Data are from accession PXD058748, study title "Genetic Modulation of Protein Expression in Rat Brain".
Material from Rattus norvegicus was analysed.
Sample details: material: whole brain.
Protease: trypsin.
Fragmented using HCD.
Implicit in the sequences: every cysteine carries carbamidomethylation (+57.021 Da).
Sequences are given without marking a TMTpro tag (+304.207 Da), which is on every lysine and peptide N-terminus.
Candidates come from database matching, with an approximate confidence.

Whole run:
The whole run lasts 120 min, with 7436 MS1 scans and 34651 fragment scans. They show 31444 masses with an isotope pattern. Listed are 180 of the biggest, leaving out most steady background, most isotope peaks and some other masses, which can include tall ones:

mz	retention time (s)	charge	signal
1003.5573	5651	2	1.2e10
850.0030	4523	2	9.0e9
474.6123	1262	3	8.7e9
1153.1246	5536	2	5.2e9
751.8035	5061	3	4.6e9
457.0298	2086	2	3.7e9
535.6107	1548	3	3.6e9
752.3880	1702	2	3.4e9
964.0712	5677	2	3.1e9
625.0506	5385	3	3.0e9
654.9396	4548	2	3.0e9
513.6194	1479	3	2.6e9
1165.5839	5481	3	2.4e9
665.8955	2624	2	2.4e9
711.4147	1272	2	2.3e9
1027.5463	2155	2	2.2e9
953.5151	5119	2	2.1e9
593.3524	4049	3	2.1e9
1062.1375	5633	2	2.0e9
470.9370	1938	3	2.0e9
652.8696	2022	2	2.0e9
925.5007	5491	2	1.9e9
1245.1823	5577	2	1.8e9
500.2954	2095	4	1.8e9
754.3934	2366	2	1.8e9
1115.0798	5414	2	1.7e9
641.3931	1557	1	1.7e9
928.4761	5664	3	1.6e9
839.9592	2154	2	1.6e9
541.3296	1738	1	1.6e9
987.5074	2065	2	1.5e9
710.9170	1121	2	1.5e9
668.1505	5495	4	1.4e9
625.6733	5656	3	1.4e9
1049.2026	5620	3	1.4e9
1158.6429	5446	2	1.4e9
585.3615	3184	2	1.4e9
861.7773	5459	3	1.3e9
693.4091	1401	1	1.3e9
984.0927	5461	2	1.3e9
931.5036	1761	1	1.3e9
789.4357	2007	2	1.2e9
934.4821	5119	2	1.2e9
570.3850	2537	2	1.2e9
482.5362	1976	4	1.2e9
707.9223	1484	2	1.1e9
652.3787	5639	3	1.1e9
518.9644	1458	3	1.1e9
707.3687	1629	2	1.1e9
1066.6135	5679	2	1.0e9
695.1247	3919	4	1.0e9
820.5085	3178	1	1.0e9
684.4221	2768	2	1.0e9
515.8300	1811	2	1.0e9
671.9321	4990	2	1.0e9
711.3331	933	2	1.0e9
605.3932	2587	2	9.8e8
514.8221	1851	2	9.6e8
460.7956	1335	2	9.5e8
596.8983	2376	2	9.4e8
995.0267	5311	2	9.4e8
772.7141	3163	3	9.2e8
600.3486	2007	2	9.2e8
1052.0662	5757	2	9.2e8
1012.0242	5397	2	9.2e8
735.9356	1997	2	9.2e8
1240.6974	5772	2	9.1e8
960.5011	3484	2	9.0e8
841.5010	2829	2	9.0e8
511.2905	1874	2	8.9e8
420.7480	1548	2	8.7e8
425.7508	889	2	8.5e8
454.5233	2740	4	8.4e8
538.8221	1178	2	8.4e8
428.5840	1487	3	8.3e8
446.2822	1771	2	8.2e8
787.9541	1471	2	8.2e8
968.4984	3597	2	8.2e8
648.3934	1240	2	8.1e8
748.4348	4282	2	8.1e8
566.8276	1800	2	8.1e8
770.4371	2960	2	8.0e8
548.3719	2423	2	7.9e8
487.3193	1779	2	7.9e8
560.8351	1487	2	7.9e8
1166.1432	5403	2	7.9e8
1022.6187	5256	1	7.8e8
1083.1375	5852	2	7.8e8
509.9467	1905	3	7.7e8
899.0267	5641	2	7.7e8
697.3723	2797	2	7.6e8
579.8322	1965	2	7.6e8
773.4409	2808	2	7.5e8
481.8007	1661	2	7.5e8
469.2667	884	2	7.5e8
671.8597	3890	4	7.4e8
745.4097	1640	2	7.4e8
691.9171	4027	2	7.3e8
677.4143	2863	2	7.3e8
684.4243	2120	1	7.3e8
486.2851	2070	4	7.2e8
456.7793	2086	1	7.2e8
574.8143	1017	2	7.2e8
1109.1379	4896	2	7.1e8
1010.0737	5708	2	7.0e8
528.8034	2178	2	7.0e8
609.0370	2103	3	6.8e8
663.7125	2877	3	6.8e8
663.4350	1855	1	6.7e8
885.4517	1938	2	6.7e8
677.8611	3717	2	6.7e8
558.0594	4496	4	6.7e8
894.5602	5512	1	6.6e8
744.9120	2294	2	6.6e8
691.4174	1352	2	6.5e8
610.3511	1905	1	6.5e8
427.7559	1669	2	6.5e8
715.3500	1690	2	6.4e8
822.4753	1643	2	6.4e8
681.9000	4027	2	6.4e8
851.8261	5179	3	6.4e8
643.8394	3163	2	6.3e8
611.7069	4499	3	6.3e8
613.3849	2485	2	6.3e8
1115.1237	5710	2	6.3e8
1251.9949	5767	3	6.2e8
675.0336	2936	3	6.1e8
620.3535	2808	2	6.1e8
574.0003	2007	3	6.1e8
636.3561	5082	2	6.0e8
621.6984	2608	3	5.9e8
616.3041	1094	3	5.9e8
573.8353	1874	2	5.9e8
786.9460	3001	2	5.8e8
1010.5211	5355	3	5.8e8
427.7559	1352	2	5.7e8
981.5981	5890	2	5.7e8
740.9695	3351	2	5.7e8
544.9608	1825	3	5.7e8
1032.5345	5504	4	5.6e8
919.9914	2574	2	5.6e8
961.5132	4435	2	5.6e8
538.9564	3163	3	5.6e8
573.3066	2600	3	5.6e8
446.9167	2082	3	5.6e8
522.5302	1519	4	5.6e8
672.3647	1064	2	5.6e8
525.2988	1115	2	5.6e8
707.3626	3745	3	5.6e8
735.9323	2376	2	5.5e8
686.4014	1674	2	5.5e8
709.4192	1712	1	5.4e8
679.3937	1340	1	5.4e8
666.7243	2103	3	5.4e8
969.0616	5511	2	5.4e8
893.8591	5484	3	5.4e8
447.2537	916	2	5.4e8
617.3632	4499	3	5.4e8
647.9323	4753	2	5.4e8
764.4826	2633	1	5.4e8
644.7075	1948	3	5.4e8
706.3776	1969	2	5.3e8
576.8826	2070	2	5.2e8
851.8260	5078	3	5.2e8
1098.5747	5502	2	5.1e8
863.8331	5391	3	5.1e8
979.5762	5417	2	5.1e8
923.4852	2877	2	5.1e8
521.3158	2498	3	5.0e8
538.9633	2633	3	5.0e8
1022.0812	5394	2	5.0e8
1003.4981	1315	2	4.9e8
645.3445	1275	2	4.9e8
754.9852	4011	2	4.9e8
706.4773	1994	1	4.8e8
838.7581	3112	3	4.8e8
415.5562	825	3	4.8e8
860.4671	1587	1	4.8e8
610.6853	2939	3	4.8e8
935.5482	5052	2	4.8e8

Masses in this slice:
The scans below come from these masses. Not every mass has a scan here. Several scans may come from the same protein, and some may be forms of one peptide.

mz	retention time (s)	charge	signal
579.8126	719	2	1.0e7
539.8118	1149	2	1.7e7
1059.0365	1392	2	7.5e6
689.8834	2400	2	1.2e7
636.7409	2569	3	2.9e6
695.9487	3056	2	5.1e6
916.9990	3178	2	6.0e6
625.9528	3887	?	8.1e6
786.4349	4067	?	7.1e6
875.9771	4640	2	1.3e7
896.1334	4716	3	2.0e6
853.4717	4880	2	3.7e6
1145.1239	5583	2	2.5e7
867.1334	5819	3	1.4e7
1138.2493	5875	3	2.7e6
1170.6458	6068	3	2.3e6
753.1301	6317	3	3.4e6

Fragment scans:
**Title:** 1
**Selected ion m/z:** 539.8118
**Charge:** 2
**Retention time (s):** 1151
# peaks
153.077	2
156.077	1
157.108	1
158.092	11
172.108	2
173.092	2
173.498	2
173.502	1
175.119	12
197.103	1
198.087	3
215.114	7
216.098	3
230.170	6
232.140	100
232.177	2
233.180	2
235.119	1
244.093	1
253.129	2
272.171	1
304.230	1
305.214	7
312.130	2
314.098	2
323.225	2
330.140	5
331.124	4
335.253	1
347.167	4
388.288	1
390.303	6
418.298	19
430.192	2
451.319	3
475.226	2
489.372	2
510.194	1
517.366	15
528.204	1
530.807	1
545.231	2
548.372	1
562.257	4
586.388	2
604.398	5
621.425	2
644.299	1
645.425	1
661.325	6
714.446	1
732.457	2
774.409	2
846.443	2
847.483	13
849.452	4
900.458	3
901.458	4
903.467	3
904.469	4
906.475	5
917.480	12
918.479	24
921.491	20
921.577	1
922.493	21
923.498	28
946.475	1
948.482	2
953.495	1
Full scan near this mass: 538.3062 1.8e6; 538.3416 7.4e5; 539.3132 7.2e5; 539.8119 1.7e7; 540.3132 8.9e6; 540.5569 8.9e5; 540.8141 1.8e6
Top hit: LVSQDGR (near certain)
Peak identities: y1-H2O (157.108), y1-NH3 (158.092), y1 (175.119), SQ-H2O internal (198.087), y2-NH3 (215.114), SQ internal (216.098), y2 (232.140), QD internal (244.093), intact tag (305.214), y3-NH3 (330.140), SQD internal (331.124), y3 (347.167), a1 (390.303), b1 (418.298), VSQD internal (430.192), y4 (475.226), a2 (489.372), b2 (517.366), parent-H2O^2+ (530.807), y5-NH3 (545.231), y5 (562.257), b3-H2O (586.388), b3 (604.398), y6-NH3 (644.299), y6 (661.325), b4-H2O (714.446), b4 (732.457), b5 (847.483)

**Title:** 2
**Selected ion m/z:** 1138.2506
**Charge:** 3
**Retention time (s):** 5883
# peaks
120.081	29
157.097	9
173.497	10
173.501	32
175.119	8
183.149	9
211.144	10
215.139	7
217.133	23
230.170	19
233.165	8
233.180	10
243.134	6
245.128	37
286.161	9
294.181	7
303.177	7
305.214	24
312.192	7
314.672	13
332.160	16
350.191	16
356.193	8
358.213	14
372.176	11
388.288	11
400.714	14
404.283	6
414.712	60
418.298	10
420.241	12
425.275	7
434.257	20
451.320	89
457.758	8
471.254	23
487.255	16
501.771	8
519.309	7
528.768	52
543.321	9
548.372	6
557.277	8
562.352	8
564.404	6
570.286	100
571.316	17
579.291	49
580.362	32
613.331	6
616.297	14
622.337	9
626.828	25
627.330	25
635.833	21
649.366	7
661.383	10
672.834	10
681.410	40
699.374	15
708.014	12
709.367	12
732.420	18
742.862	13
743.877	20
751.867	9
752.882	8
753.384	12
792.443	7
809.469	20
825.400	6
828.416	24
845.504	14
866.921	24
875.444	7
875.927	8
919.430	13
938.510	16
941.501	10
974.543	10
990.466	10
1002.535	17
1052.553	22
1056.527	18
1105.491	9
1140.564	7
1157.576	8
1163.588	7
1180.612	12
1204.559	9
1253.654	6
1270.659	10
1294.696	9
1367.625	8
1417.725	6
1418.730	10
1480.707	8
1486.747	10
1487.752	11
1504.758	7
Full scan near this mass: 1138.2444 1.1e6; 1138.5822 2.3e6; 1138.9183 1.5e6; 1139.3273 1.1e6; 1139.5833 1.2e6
Top hit: EHGAEIDTLFSPFIEELQNEQTEK (near certain)
Peak identities: F immonium (120.081), TL internal (215.139), PF-CO internal (217.133), EI internal (243.134), PF internal (245.128), b2^2+ (286.161), intact tag (305.214), b3^2+ (314.672), FSP internal (332.160), b4^2+ (350.191), LQN internal (356.193), PFI internal (358.213), IEE internal (372.176), b5^2+ (414.712), b1 (434.257), y1 (451.320), b6^2+ (471.254), PFIE internal (487.255), b7^2+ (528.768), a2 (543.321), y2-H2O (562.352), b8-H2O^2+ (570.286), b2 (571.316), b8^2+ (579.291), y2 (580.362), PFIEE internal (616.297), b9-H2O^2+ (626.828), b9-H2O^2+ 13C (627.330), b9^2+ (635.833), y3 (681.410), b4 (699.374), b10^2+ (709.367), b11-H2O^2+ (743.877), b11^2+ (752.882), b11^2+ 13C (753.384), y4-NH3 (792.443), y4 (809.469), b5 (828.416), y5 (938.510), b6 (941.501), y6 (1052.553), b7 (1056.527), b8 (1157.576), y7-NH3 (1163.588), y7 (1180.612), b9 (1270.659), b10 (1417.725), b10 13C (1418.730), b11-H2O (1486.747), b11-H2O 13C (1487.752), b11 (1504.758)

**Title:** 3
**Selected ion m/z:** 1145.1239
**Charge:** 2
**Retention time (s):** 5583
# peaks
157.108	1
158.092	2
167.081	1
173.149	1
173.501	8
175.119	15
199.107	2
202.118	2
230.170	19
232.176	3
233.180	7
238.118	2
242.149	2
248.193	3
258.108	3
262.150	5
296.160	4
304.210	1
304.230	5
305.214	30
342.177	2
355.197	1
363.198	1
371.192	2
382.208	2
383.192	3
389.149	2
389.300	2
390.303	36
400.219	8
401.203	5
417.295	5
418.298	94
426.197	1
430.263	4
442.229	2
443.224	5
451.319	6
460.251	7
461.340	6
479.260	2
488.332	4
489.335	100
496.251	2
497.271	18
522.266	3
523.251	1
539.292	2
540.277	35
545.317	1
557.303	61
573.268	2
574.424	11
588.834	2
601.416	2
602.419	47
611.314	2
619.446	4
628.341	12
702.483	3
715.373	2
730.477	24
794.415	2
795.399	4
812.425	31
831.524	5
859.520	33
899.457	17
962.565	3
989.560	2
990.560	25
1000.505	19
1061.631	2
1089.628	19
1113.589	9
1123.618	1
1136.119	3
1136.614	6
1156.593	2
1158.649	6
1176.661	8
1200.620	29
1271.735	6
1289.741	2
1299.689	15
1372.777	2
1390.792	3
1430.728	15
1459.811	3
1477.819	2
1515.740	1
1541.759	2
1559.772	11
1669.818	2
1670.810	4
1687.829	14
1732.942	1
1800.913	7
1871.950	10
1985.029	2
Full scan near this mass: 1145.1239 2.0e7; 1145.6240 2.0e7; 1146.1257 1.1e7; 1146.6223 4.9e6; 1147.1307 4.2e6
Top hit: LAIQEMVSLTSPSAPPTSR (near certain)
Peak identities: y1-H2O (157.108), y1-NH3 (158.092), y1 (175.119), PT internal (199.107), IQ internal (242.149), QE internal (258.108), y2 (262.150), PPT internal (296.160), intact tag (305.214), y3 (363.198), IQE internal (371.192), PPTS internal (383.192), QEM internal (389.149), a1 (390.303), b1 (418.298), AIQE internal (442.229), y4-NH3 (443.224), y4 (460.251), a2 (461.340), b2 (489.335), y5-H2O (539.292), y5-NH3 (540.277), y5 (557.303), a3 (574.424), b3 (602.419), y6-NH3 (611.314), y6 (628.341), a4 (702.483), y7 (715.373), b4 (730.477), y8-H2O (794.415), y8-NH3 (795.399), y8 (812.425), a5 (831.524), b5 (859.520), y9 (899.457), a6 (962.565), b6 (990.560), y10 (1000.505), a7 (1061.631), b7 (1089.628), y11 (1113.589), parent-H2O^2+ (1136.119), parent-NH3^2+ (1136.614), b8-H2O (1158.649), b8 (1176.661), y12 (1200.620), b9-H2O (1271.735), b9 (1289.741), y13 (1299.689), b10-H2O (1372.777), b10 (1390.792), y14 (1430.728), b11-H2O (1459.811), b11 (1477.819), y15-H2O (1541.759), y15 (1559.772), y16-H2O (1669.818), y16-NH3 (1670.810), y16 (1687.829), b14 (1732.942), y17 (1800.913), y18 (1871.950)

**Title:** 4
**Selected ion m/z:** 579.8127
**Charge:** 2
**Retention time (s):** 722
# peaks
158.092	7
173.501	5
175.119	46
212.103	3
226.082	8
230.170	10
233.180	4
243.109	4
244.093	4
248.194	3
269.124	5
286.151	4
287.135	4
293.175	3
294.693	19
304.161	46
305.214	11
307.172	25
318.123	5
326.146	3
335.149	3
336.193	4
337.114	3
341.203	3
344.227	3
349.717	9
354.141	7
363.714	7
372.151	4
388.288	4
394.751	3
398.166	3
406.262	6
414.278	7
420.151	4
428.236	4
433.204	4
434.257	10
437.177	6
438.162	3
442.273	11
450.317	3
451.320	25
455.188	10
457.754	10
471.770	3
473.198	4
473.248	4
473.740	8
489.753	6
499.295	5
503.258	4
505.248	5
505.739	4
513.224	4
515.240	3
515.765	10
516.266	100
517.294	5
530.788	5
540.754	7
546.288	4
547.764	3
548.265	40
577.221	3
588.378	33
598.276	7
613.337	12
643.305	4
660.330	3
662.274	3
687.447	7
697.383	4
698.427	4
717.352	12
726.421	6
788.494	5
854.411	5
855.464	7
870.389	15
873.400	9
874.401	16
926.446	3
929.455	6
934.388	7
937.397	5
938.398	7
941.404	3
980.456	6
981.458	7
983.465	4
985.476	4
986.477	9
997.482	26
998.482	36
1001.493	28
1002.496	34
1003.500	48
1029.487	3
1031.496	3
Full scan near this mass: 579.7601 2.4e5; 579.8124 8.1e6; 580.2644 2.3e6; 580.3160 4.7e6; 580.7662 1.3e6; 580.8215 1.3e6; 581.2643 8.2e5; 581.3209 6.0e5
Top hit: HGNIEER (near certain)
Peak identities: y1-NH3 (158.092), y1 (175.119), y2-H2O (286.151), y2-NH3 (287.135), y2 (304.161), intact tag (305.214), b4^2+ (363.714), a1 (414.278), b5^2+ (428.236), y3 (433.204), b1 (442.273), b2 (499.295), y4 (546.288), b3 (613.337), y5-NH3 (643.305), y5 (660.330), a4 (698.427), y6 (717.352), b4 (726.421), b5 (855.464)

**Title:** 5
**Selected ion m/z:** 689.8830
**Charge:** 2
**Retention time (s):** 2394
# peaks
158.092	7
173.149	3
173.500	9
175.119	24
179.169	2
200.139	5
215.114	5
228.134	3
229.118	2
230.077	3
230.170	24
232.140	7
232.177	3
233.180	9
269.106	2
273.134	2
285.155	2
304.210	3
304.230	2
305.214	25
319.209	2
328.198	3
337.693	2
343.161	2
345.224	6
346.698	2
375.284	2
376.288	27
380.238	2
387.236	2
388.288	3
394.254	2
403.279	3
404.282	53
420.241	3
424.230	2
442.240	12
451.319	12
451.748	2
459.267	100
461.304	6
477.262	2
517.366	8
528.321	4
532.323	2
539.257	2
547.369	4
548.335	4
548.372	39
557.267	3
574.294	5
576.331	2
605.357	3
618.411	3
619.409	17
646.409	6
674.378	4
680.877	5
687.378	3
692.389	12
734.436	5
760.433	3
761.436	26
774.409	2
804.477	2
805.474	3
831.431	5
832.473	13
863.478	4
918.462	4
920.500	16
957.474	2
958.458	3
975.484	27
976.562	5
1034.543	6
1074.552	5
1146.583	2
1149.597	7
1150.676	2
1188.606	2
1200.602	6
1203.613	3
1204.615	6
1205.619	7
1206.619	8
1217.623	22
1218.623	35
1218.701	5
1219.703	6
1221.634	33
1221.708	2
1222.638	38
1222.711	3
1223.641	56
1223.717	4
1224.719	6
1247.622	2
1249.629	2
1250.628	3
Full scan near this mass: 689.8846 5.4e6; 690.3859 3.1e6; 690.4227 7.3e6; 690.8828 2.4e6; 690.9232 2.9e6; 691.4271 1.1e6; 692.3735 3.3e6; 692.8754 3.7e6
Top hit: VGSGSLDNLGR (near certain)
Peak identities: y1-NH3 (158.092), y1 (175.119), y2-NH3 (215.114), y2 (232.140), NLG internal (285.155), intact tag (305.214), y3-NH3 (328.198), LDN internal (343.161), y3 (345.224), a1 (376.288), b1 (404.282), y4-NH3 (442.240), y4 (459.267), b2 (461.304), b3 (548.335), y5-NH3 (557.267), y5 (574.294), b4 (605.357), b5-H2O (674.378), parent-H2O^2+ (680.877), y6 (687.378), b5 (692.389), y7 (774.409), b6 (805.474), y8 (831.431), y9 (918.462), b7 (920.500), y10-H2O (957.474), y10-NH3 (958.458), y10 (975.484), b8 (1034.543)

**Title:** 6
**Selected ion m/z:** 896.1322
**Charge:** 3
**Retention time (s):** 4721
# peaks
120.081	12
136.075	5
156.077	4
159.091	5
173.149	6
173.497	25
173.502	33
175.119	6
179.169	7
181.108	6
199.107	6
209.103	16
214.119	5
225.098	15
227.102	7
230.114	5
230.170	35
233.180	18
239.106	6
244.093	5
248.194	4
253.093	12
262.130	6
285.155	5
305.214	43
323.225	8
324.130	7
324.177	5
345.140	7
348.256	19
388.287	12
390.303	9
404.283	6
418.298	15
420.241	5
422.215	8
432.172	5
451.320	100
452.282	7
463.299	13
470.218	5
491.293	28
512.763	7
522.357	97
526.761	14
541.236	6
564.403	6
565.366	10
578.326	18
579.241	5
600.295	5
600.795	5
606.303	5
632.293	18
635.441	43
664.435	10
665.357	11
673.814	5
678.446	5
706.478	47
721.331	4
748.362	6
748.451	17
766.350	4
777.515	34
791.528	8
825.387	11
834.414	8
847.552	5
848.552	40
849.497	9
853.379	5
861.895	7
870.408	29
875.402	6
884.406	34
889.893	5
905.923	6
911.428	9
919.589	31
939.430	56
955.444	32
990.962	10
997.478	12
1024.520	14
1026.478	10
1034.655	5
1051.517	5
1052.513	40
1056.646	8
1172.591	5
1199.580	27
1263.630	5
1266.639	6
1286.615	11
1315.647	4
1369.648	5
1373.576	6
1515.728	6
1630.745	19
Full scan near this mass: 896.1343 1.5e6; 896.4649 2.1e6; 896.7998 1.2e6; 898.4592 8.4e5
Top hit: WSSCNIFSTQDHAAAAIAK (near certain)
Peak identities: F immonium (120.081), W immonium (159.091), HA-CO internal (181.108), HA internal (209.103), AAA internal (214.119), DH-CO internal (225.098), TQ internal (230.114), QD internal (244.093), DH internal (253.093), AAAA internal (285.155), intact tag (305.214), DHA internal (324.130), TQD internal (345.140), STQD internal (432.172), y1 (451.320), a1 (463.299), b1 (491.293), y2 (522.357), b2 (578.326), y3 (635.441), b3 (665.357), y4 (706.478), y5 (777.515), b4 (825.387), y6 (848.552), b12-H2O^2+ (875.402), b12^2+ (884.406), y7 (919.589), b5 (939.430), b14^2+ (955.444), b15^2+ (990.962), a6 (1024.520), b16^2+ (1026.478), b6 (1052.513), y8 (1056.646), b7 (1199.580), b8 (1286.615), b9-H2O (1369.648), b10 (1515.728), b11 (1630.745)

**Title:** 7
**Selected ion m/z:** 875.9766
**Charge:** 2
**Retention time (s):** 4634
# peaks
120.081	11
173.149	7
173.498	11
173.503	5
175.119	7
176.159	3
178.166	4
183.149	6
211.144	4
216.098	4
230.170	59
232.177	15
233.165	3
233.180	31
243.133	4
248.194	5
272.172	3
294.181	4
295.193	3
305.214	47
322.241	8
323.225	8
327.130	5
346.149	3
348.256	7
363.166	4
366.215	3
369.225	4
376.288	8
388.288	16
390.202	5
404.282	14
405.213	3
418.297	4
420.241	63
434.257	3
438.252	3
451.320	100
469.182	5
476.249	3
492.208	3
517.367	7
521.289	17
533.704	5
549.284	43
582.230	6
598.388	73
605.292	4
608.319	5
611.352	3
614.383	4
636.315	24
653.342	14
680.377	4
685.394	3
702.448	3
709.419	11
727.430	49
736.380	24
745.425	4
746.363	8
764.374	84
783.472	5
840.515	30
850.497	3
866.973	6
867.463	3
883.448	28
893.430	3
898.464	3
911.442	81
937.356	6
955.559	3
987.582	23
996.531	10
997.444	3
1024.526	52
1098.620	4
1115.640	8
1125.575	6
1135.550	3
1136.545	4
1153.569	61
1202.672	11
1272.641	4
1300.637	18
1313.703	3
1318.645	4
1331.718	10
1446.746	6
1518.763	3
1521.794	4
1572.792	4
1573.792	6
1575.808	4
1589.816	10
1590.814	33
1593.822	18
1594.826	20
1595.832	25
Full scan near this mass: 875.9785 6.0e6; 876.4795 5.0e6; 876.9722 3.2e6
Top hit: DESQFLEFK (near certain)
Peak identities: F immonium (120.081), SQ internal (216.098), LE internal (243.133), intact tag (305.214), SQF internal (363.166), FLE internal (390.202), b1 (420.241), y1 (451.320), SQFL internal (476.249), ESQF internal (492.208), a2 (521.289), b2 (549.284), y2 (598.388), a3 (608.319), b3 (636.315), y3-H2O (709.419), y3 (727.430), a4 (736.380), b4-H2O (746.363), b4 (764.374), y4 (840.515), parent-H2O^2+ (866.973), parent-NH3^2+ (867.463), a5 (883.448), b5-H2O (893.430), b5 (911.442), y5 (987.582), a6 (996.531), b6 (1024.526), y6-NH3 (1098.620), y6 (1115.640), a7 (1125.575), b7-H2O (1135.550), b7-NH3 (1136.545), b7 (1153.569), y7 (1202.672), a8 (1272.641), b8 (1300.637), y8-H2O (1313.703), y8 (1331.718)

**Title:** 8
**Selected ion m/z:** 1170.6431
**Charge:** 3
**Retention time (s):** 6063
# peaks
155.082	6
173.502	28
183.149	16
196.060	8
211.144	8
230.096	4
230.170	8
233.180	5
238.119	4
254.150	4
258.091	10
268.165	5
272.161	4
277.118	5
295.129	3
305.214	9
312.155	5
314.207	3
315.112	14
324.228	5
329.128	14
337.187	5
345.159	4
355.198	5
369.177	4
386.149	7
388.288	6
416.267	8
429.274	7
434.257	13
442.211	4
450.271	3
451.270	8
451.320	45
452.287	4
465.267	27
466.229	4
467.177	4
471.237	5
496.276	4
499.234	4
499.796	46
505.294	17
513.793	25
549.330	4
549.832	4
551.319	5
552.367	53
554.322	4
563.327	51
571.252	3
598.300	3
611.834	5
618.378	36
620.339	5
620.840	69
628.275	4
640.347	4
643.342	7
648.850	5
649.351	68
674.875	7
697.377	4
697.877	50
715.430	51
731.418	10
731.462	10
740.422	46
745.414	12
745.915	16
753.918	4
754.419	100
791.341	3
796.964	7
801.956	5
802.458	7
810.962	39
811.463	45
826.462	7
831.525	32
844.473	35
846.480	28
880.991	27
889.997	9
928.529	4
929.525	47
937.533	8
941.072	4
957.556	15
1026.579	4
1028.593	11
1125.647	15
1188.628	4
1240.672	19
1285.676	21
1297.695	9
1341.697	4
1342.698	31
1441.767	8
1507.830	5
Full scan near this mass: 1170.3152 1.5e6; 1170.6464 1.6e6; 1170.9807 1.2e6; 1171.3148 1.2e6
Top hit: EALLM(ox)DPVDGPILASLLVGPCALEYTK (near certain)
Peak identities: VGP internal (254.150), GPI internal (268.165), LAS internal (272.161), intact tag (305.214), DPV internal (312.155), SLL internal (314.207), GPC internal (315.112), PIL internal (324.228), PCA internal (329.128), CAL internal (345.159), PVDG internal (369.177), GPCA internal (386.149), b1 (434.257), PCAL internal (442.211), y1 (451.320), PVDGP internal (466.229), b2 (505.294), y2 (552.367), PCALE internal (571.252), b3 (618.378), y8^2+ (643.342), y3 (715.430), b4 (731.462), y4-H2O (826.462), y4 (844.473), b6-CH4SO (929.525), y5 (957.556), b7-CH4SO (1026.579), y6 (1028.593), b8-CH4SO (1125.647), y7 (1188.628), b9-CH4SO (1240.672), y8 (1285.676), b10-CH4SO (1297.695), y9 (1342.698), y10 (1441.767), b12-CH4SO (1507.830)

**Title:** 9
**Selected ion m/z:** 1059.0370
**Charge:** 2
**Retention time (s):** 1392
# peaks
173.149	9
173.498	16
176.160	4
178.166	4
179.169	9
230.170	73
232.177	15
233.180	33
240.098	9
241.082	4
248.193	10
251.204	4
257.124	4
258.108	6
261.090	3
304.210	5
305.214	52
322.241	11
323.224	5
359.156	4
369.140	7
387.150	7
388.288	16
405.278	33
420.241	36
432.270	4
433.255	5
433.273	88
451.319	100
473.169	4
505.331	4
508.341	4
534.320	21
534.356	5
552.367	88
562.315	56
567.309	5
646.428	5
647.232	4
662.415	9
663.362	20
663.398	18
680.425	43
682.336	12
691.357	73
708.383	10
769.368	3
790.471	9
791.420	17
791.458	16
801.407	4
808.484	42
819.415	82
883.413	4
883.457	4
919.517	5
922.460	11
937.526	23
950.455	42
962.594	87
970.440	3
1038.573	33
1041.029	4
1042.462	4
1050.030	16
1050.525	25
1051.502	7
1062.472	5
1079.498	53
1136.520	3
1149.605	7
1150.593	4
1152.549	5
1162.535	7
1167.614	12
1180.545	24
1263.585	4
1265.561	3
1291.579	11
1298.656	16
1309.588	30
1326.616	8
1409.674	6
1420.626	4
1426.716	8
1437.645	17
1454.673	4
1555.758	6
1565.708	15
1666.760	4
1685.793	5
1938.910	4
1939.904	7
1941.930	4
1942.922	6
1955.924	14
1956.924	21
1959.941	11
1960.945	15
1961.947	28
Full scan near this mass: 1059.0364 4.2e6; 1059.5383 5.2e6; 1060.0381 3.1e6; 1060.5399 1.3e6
Top hit: QEEQMETEQQTK (near certain)
Peak identities: EQ-H2O internal (240.098), QQ internal (257.124), EQ internal (258.108), ME internal (261.090), intact tag (305.214), TEQ internal (359.156), EEQ-H2O internal (369.140), EEQ internal (387.150), a1 (405.278), b1 (433.273), y1 (451.319), a2 (534.320), y2-H2O (534.356), y2 (552.367), b2 (562.315), y3-H2O (662.415), a3 (663.362), y3-NH3 (663.398), y3 (680.425), b3 (691.357), y4-H2O (790.471), a4 (791.420), y4-NH3 (791.458), b4-H2O (801.407), y4 (808.484), b4 (819.415), y5-H2O (919.517), a5 (922.460), y5 (937.526), b5 (950.455), y6 (1038.573), parent-H2O^2+ (1050.030), parent-NH3^2+ (1050.525), a6 (1051.502), b6-NH3 (1062.472), b6 (1079.498), y7-H2O (1149.605), y7-NH3 (1150.593), a7 (1152.549), b7-H2O (1162.535), y7 (1167.614), b7 (1180.545), b8-H2O (1291.579), y8 (1298.656), b8 (1309.588), b9-NH3 (1420.626), y9 (1426.716), b9 (1437.645), y10 (1555.758), b10 (1565.708), b11 (1666.760)

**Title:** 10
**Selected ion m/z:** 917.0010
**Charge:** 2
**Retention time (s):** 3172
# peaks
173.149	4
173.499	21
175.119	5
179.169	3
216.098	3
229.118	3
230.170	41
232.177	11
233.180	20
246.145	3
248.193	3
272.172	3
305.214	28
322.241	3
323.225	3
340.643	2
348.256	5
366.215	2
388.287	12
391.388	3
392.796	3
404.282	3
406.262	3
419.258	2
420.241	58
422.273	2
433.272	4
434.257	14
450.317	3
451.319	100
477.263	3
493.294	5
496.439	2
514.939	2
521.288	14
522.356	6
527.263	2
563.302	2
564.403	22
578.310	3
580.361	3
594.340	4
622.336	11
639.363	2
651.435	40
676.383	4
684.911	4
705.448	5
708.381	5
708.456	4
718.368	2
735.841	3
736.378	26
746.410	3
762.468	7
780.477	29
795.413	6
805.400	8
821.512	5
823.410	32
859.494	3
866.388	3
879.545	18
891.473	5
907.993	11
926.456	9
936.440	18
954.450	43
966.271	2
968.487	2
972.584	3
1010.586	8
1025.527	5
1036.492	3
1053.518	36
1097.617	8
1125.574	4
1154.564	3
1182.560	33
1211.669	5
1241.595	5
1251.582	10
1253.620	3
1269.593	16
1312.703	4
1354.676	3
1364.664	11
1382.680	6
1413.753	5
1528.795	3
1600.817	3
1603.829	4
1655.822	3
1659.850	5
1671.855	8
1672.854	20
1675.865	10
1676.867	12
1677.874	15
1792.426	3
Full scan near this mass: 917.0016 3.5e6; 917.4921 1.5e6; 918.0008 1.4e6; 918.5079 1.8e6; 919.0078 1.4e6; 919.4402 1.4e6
Top hit: DTTNSMVESIK (near certain)
Peak identities: TN internal (216.098), VE internal (229.118), intact tag (305.214), b1 (420.241), y1 (451.319), a2 (493.294), b2 (521.288), y2 (564.403), a3 (594.340), b3 (622.336), y3 (651.435), a4 (708.381), b4-H2O (718.368), b4 (736.378), y4-H2O (762.468), y4 (780.477), a5 (795.413), b5-H2O (805.400), b5 (823.410), y5 (879.545), parent-H2O^2+ (907.993), a6 (926.456), b6-H2O (936.440), b6 (954.450), y6 (1010.586), a7 (1025.527), b7-NH3 (1036.492), b7 (1053.518), y7 (1097.617), a8 (1154.564), b8 (1182.560), y8 (1211.669), a9 (1241.595), b9-H2O (1251.582), b9 (1269.593), y9 (1312.703), a10 (1354.676), b10-H2O (1364.664), b10 (1382.680), y10 (1413.753)

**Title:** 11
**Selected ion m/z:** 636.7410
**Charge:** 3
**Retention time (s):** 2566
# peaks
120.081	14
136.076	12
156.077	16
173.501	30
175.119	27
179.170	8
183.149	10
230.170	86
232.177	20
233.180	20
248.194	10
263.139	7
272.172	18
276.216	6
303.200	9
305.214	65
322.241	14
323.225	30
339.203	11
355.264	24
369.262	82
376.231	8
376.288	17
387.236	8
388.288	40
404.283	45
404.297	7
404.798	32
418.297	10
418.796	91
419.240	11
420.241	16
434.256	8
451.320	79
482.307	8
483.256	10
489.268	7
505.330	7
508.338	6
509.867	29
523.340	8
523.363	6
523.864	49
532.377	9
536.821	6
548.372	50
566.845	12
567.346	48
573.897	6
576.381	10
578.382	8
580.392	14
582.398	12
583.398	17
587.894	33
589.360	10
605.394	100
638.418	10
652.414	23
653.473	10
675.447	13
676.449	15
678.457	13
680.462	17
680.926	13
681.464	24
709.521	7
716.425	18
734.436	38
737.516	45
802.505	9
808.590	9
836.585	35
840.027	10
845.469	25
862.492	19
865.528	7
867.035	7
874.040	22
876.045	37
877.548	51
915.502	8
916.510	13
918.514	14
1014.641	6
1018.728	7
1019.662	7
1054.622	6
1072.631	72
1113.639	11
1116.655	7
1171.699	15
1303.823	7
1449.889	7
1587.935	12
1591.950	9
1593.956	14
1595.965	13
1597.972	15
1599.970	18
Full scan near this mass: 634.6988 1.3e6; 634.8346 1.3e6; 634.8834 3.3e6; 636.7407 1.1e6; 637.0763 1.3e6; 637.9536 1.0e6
Top hit: KVPLQEGPK (near certain)
Peak identities: y3^2+ (303.200), intact tag (305.214), PLQ internal (339.203), b1^2+ (369.262), b2^2+ (418.796), y1 (451.320), b4^2+ (523.864), y7^2+ (536.821), y2 (548.372), b5^2+ (587.894), y3 (605.394), b6^2+ (652.414), b7^2+ (680.926), a1 (709.521), y4-H2O (716.425), y4 (734.436), b1 (737.516), a2 (808.590), b2 (836.585), y5-NH3 (845.469), y5 (862.492), y7-H2O (1054.622), y7 (1072.631), y8 (1171.699), b6 (1303.823)

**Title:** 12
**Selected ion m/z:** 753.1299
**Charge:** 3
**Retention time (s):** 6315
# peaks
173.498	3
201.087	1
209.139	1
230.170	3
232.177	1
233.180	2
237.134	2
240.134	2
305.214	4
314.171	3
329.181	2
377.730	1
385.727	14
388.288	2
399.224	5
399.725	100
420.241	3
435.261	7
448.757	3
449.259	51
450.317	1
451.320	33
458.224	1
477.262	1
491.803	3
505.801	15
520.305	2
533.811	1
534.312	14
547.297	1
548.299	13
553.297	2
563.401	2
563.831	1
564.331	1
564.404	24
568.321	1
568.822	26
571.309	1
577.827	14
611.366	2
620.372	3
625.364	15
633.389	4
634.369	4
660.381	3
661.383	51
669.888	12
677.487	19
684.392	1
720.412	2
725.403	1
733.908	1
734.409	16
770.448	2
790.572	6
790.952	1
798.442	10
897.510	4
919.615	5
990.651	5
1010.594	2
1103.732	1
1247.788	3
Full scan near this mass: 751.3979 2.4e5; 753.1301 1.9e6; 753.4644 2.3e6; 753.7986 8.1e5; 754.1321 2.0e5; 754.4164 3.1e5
Top hit: DGALHVIGSLAEILLK (near certain)
Peak identities: AE internal (201.087), HV-CO internal (209.139), HV internal (237.134), intact tag (305.214), LAE internal (314.171), GSLA internal (329.181), b5^2+ (399.725), b1 (420.241), b6^2+ (449.259), y1 (451.320), b2 (477.262), b7^2+ (505.801), a3 (520.305), b8^2+ (534.312), b3 (548.299), y2 (564.404), b9-H2O^2+ (568.822), b9^2+ (577.827), b10-H2O^2+ (625.364), a4 (633.389), b10^2+ (634.369), b4 (661.383), b11^2+ (669.888), y3 (677.487), b12-H2O^2+ (725.403), b12^2+ (734.409), a5 (770.448), y4 (790.572), b13^2+ (790.952), b5 (798.442), b6 (897.510), y5 (919.615), y6 (990.651), b7 (1010.594), y7 (1103.732), y9 (1247.788)

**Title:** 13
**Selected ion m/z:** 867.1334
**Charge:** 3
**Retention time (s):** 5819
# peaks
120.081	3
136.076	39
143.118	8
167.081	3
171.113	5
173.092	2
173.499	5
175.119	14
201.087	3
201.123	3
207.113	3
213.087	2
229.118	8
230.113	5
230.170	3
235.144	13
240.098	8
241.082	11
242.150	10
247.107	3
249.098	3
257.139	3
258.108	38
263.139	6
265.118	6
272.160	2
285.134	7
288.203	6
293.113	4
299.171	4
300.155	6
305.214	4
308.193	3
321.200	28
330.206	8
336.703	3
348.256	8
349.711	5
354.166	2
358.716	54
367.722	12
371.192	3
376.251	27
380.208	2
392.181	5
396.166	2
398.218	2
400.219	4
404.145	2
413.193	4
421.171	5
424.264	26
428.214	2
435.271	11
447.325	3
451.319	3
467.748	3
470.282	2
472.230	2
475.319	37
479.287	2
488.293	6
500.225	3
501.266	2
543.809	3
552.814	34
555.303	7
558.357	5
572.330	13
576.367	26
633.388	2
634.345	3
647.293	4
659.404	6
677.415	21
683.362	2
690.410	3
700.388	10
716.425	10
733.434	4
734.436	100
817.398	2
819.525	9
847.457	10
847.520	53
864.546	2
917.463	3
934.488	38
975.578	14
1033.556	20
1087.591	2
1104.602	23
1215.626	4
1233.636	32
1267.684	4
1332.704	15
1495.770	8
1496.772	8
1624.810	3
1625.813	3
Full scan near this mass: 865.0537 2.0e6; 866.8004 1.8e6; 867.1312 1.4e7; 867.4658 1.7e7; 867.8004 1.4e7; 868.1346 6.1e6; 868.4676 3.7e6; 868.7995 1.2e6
Top hit: AVTTGLQEYVEAVSFQHFIR (near certain)
Peak identities: F immonium (120.081), Y immonium (136.076), GL-CO internal (143.118), GL internal (171.113), EA-CO internal (173.092), y1 (175.119), EA internal (201.087), VT internal (201.123), VE internal (229.118), QE-CO internal (230.113), YV-CO internal (235.144), QE-H2O internal (240.098), LQ internal (242.150), HF-CO internal (257.139), QE internal (258.108), YV internal (263.139), EY-CO internal (265.118), TGL internal (272.160), HF internal (285.134), y2 (288.203), EY internal (293.113), GLQ internal (299.171), VEA internal (300.155), intact tag (305.214), a1 (348.256), LQE internal (371.192), b1 (376.251), EYV internal (392.181), HFI internal (398.218), TGLQ internal (400.219), FQH internal (413.193), QEY internal (421.171), GLQE internal (428.214), y3 (435.271), a2 (447.325), y7^2+ (467.748), b2 (475.319), SFQH internal (500.225), y4-NH3 (555.303), b3-H2O (558.357), y4 (572.330), b3 (576.367), b4-H2O (659.404), b4 (677.415), y5-NH3 (683.362), y5 (700.388), b5-H2O (716.425), b5 (734.436), a6 (819.525), y6 (847.457), b6 (847.520), y7-NH3 (917.463), y7 (934.488), b7 (975.578), y8 (1033.556), b8-NH3 (1087.591), y10-H2O (1215.626), y10 (1233.636), b9 (1267.684), y11 (1332.704), y13 (1624.810), y13 13C (1625.813)

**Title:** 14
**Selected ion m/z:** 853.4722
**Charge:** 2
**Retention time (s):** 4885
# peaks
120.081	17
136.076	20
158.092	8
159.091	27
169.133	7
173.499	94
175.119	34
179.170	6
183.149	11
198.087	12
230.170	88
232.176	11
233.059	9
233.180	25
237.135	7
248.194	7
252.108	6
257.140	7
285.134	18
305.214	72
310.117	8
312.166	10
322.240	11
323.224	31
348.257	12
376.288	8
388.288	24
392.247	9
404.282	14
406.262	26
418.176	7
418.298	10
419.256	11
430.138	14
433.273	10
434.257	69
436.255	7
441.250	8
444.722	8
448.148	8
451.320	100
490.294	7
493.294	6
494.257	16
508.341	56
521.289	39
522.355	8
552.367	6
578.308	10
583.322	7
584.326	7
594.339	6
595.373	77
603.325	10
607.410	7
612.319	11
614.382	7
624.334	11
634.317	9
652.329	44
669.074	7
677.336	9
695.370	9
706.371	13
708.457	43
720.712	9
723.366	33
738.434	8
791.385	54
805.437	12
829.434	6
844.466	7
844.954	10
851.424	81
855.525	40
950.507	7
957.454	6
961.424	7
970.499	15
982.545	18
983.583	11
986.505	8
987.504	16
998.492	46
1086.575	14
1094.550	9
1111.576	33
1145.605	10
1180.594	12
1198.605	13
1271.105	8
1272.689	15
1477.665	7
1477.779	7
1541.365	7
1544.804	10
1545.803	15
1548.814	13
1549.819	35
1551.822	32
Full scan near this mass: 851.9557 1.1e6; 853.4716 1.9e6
Top hit: ESMAQFLSGK (near certain)
Peak identities: F immonium (120.081), intact tag (305.214), a1 (406.262), SMAQ internal (418.176), y5-H2O^2+ (419.256), b1 (434.257), y1 (451.320), a2 (493.294), y2 (508.341), b2 (521.289), y8-H2O^2+ (584.326), y3 (595.373), a3 (624.334), b3-H2O (634.317), b3 (652.329), a4 (695.370), y4 (708.457), b4 (723.366), parent-H2O^2+ (844.466), parent-NH3^2+ (844.954), b5 (851.424), y5 (855.525), a6 (970.499), y6 (983.583), b6 (998.492), b7-NH3 (1094.550), b7 (1111.576), b8-H2O (1180.594), b8 (1198.605), y9 (1272.689)

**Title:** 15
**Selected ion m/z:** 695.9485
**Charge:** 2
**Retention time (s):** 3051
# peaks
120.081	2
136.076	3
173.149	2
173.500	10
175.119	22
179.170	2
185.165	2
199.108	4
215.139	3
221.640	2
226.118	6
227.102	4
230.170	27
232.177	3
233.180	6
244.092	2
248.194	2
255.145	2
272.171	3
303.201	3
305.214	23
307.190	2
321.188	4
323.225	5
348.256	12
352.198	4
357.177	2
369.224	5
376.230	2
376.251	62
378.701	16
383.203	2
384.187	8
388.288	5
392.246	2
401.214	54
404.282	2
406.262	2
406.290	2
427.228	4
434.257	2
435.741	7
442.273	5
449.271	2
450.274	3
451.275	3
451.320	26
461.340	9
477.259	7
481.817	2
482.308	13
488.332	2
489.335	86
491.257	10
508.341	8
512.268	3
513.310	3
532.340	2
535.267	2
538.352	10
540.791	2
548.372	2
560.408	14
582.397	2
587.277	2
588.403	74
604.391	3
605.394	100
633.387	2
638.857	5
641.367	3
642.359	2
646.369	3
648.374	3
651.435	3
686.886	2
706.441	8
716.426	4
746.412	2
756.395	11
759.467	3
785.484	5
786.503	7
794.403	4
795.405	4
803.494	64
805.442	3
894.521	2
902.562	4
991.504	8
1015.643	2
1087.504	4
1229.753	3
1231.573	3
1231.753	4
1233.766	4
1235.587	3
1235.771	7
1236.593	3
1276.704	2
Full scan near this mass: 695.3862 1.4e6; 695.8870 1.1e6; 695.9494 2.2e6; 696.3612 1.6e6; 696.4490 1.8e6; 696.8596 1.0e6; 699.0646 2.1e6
Top hit: ALVPTPGK (near certain)
Peak identities: PT internal (199.108), intact tag (305.214), a1 (348.256), b1 (376.251), y1 (451.320), a2 (461.340), b2 (489.335), y2 (508.341), a3 (560.408), b3 (588.403), y3 (605.394), y4 (706.441), y5-H2O (785.484), b5 (786.503), y5 (803.494), y6 (902.562), y7 (1015.643)

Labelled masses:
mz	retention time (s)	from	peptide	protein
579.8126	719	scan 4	HGNIEER	Ppfia1
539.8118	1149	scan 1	LVSQDGR	Ncl
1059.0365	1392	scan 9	QEEQMETEQQTK	Psip1
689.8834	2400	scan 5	VGSGSLDNLGR	Ppfia1
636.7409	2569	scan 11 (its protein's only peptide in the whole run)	KVPLQEGPK	Ptpn12 (rests on one peptide)
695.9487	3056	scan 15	ALVPTPGK	Ncl
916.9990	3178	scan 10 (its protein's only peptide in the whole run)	DTTNSMVESIK	Osbpl9 (rests on one peptide)
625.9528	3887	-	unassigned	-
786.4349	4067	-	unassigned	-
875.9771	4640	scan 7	DESQFLEFK	Samd9l
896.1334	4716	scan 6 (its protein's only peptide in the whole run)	WSSCNIFSTQDHAAAAIAK	Ahcy (rests on one peptide)
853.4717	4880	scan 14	ESMAQFLSGK	Samd9l
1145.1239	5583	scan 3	LAIQEMVSLTSPSAPPTSR	a variant or close relative of Ppfia1
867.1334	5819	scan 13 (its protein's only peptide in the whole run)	AVTTGLQEYVEAVSFQHFIR	Tsnax (rests on one peptide)
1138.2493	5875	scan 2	EHGAEIDTLFSPFIEELQNEQTEK	Samd9l
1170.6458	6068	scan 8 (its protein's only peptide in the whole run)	EALLM(ox)DPVDGPILASLLVGPCALEYTK	Sgsm1 (rests on one peptide)
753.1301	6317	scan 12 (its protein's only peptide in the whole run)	DGALHVIGSLAEILLK	Ipo8 (rests on one peptide)

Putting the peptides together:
- Scans 1 and 15: 2 peptides of Nucleolin (Ncl, P13383). These scans cover residues 117-124 and 425-431 of its 713 residues.
- Scans 2, 7 and 14: 3 peptides of Sterile alpha motif domain containing 9 like (Samd9l, A0A8I6AKY8). These scans cover residues 662-670, 1036-1059 and 1216-1225 of its 1574 residues.
- Scans 3, 4 and 5: 3 peptides of PTPRF interacting protein alpha 1 (Ppfia1, A0A0G2K3L9) or of its close relatives.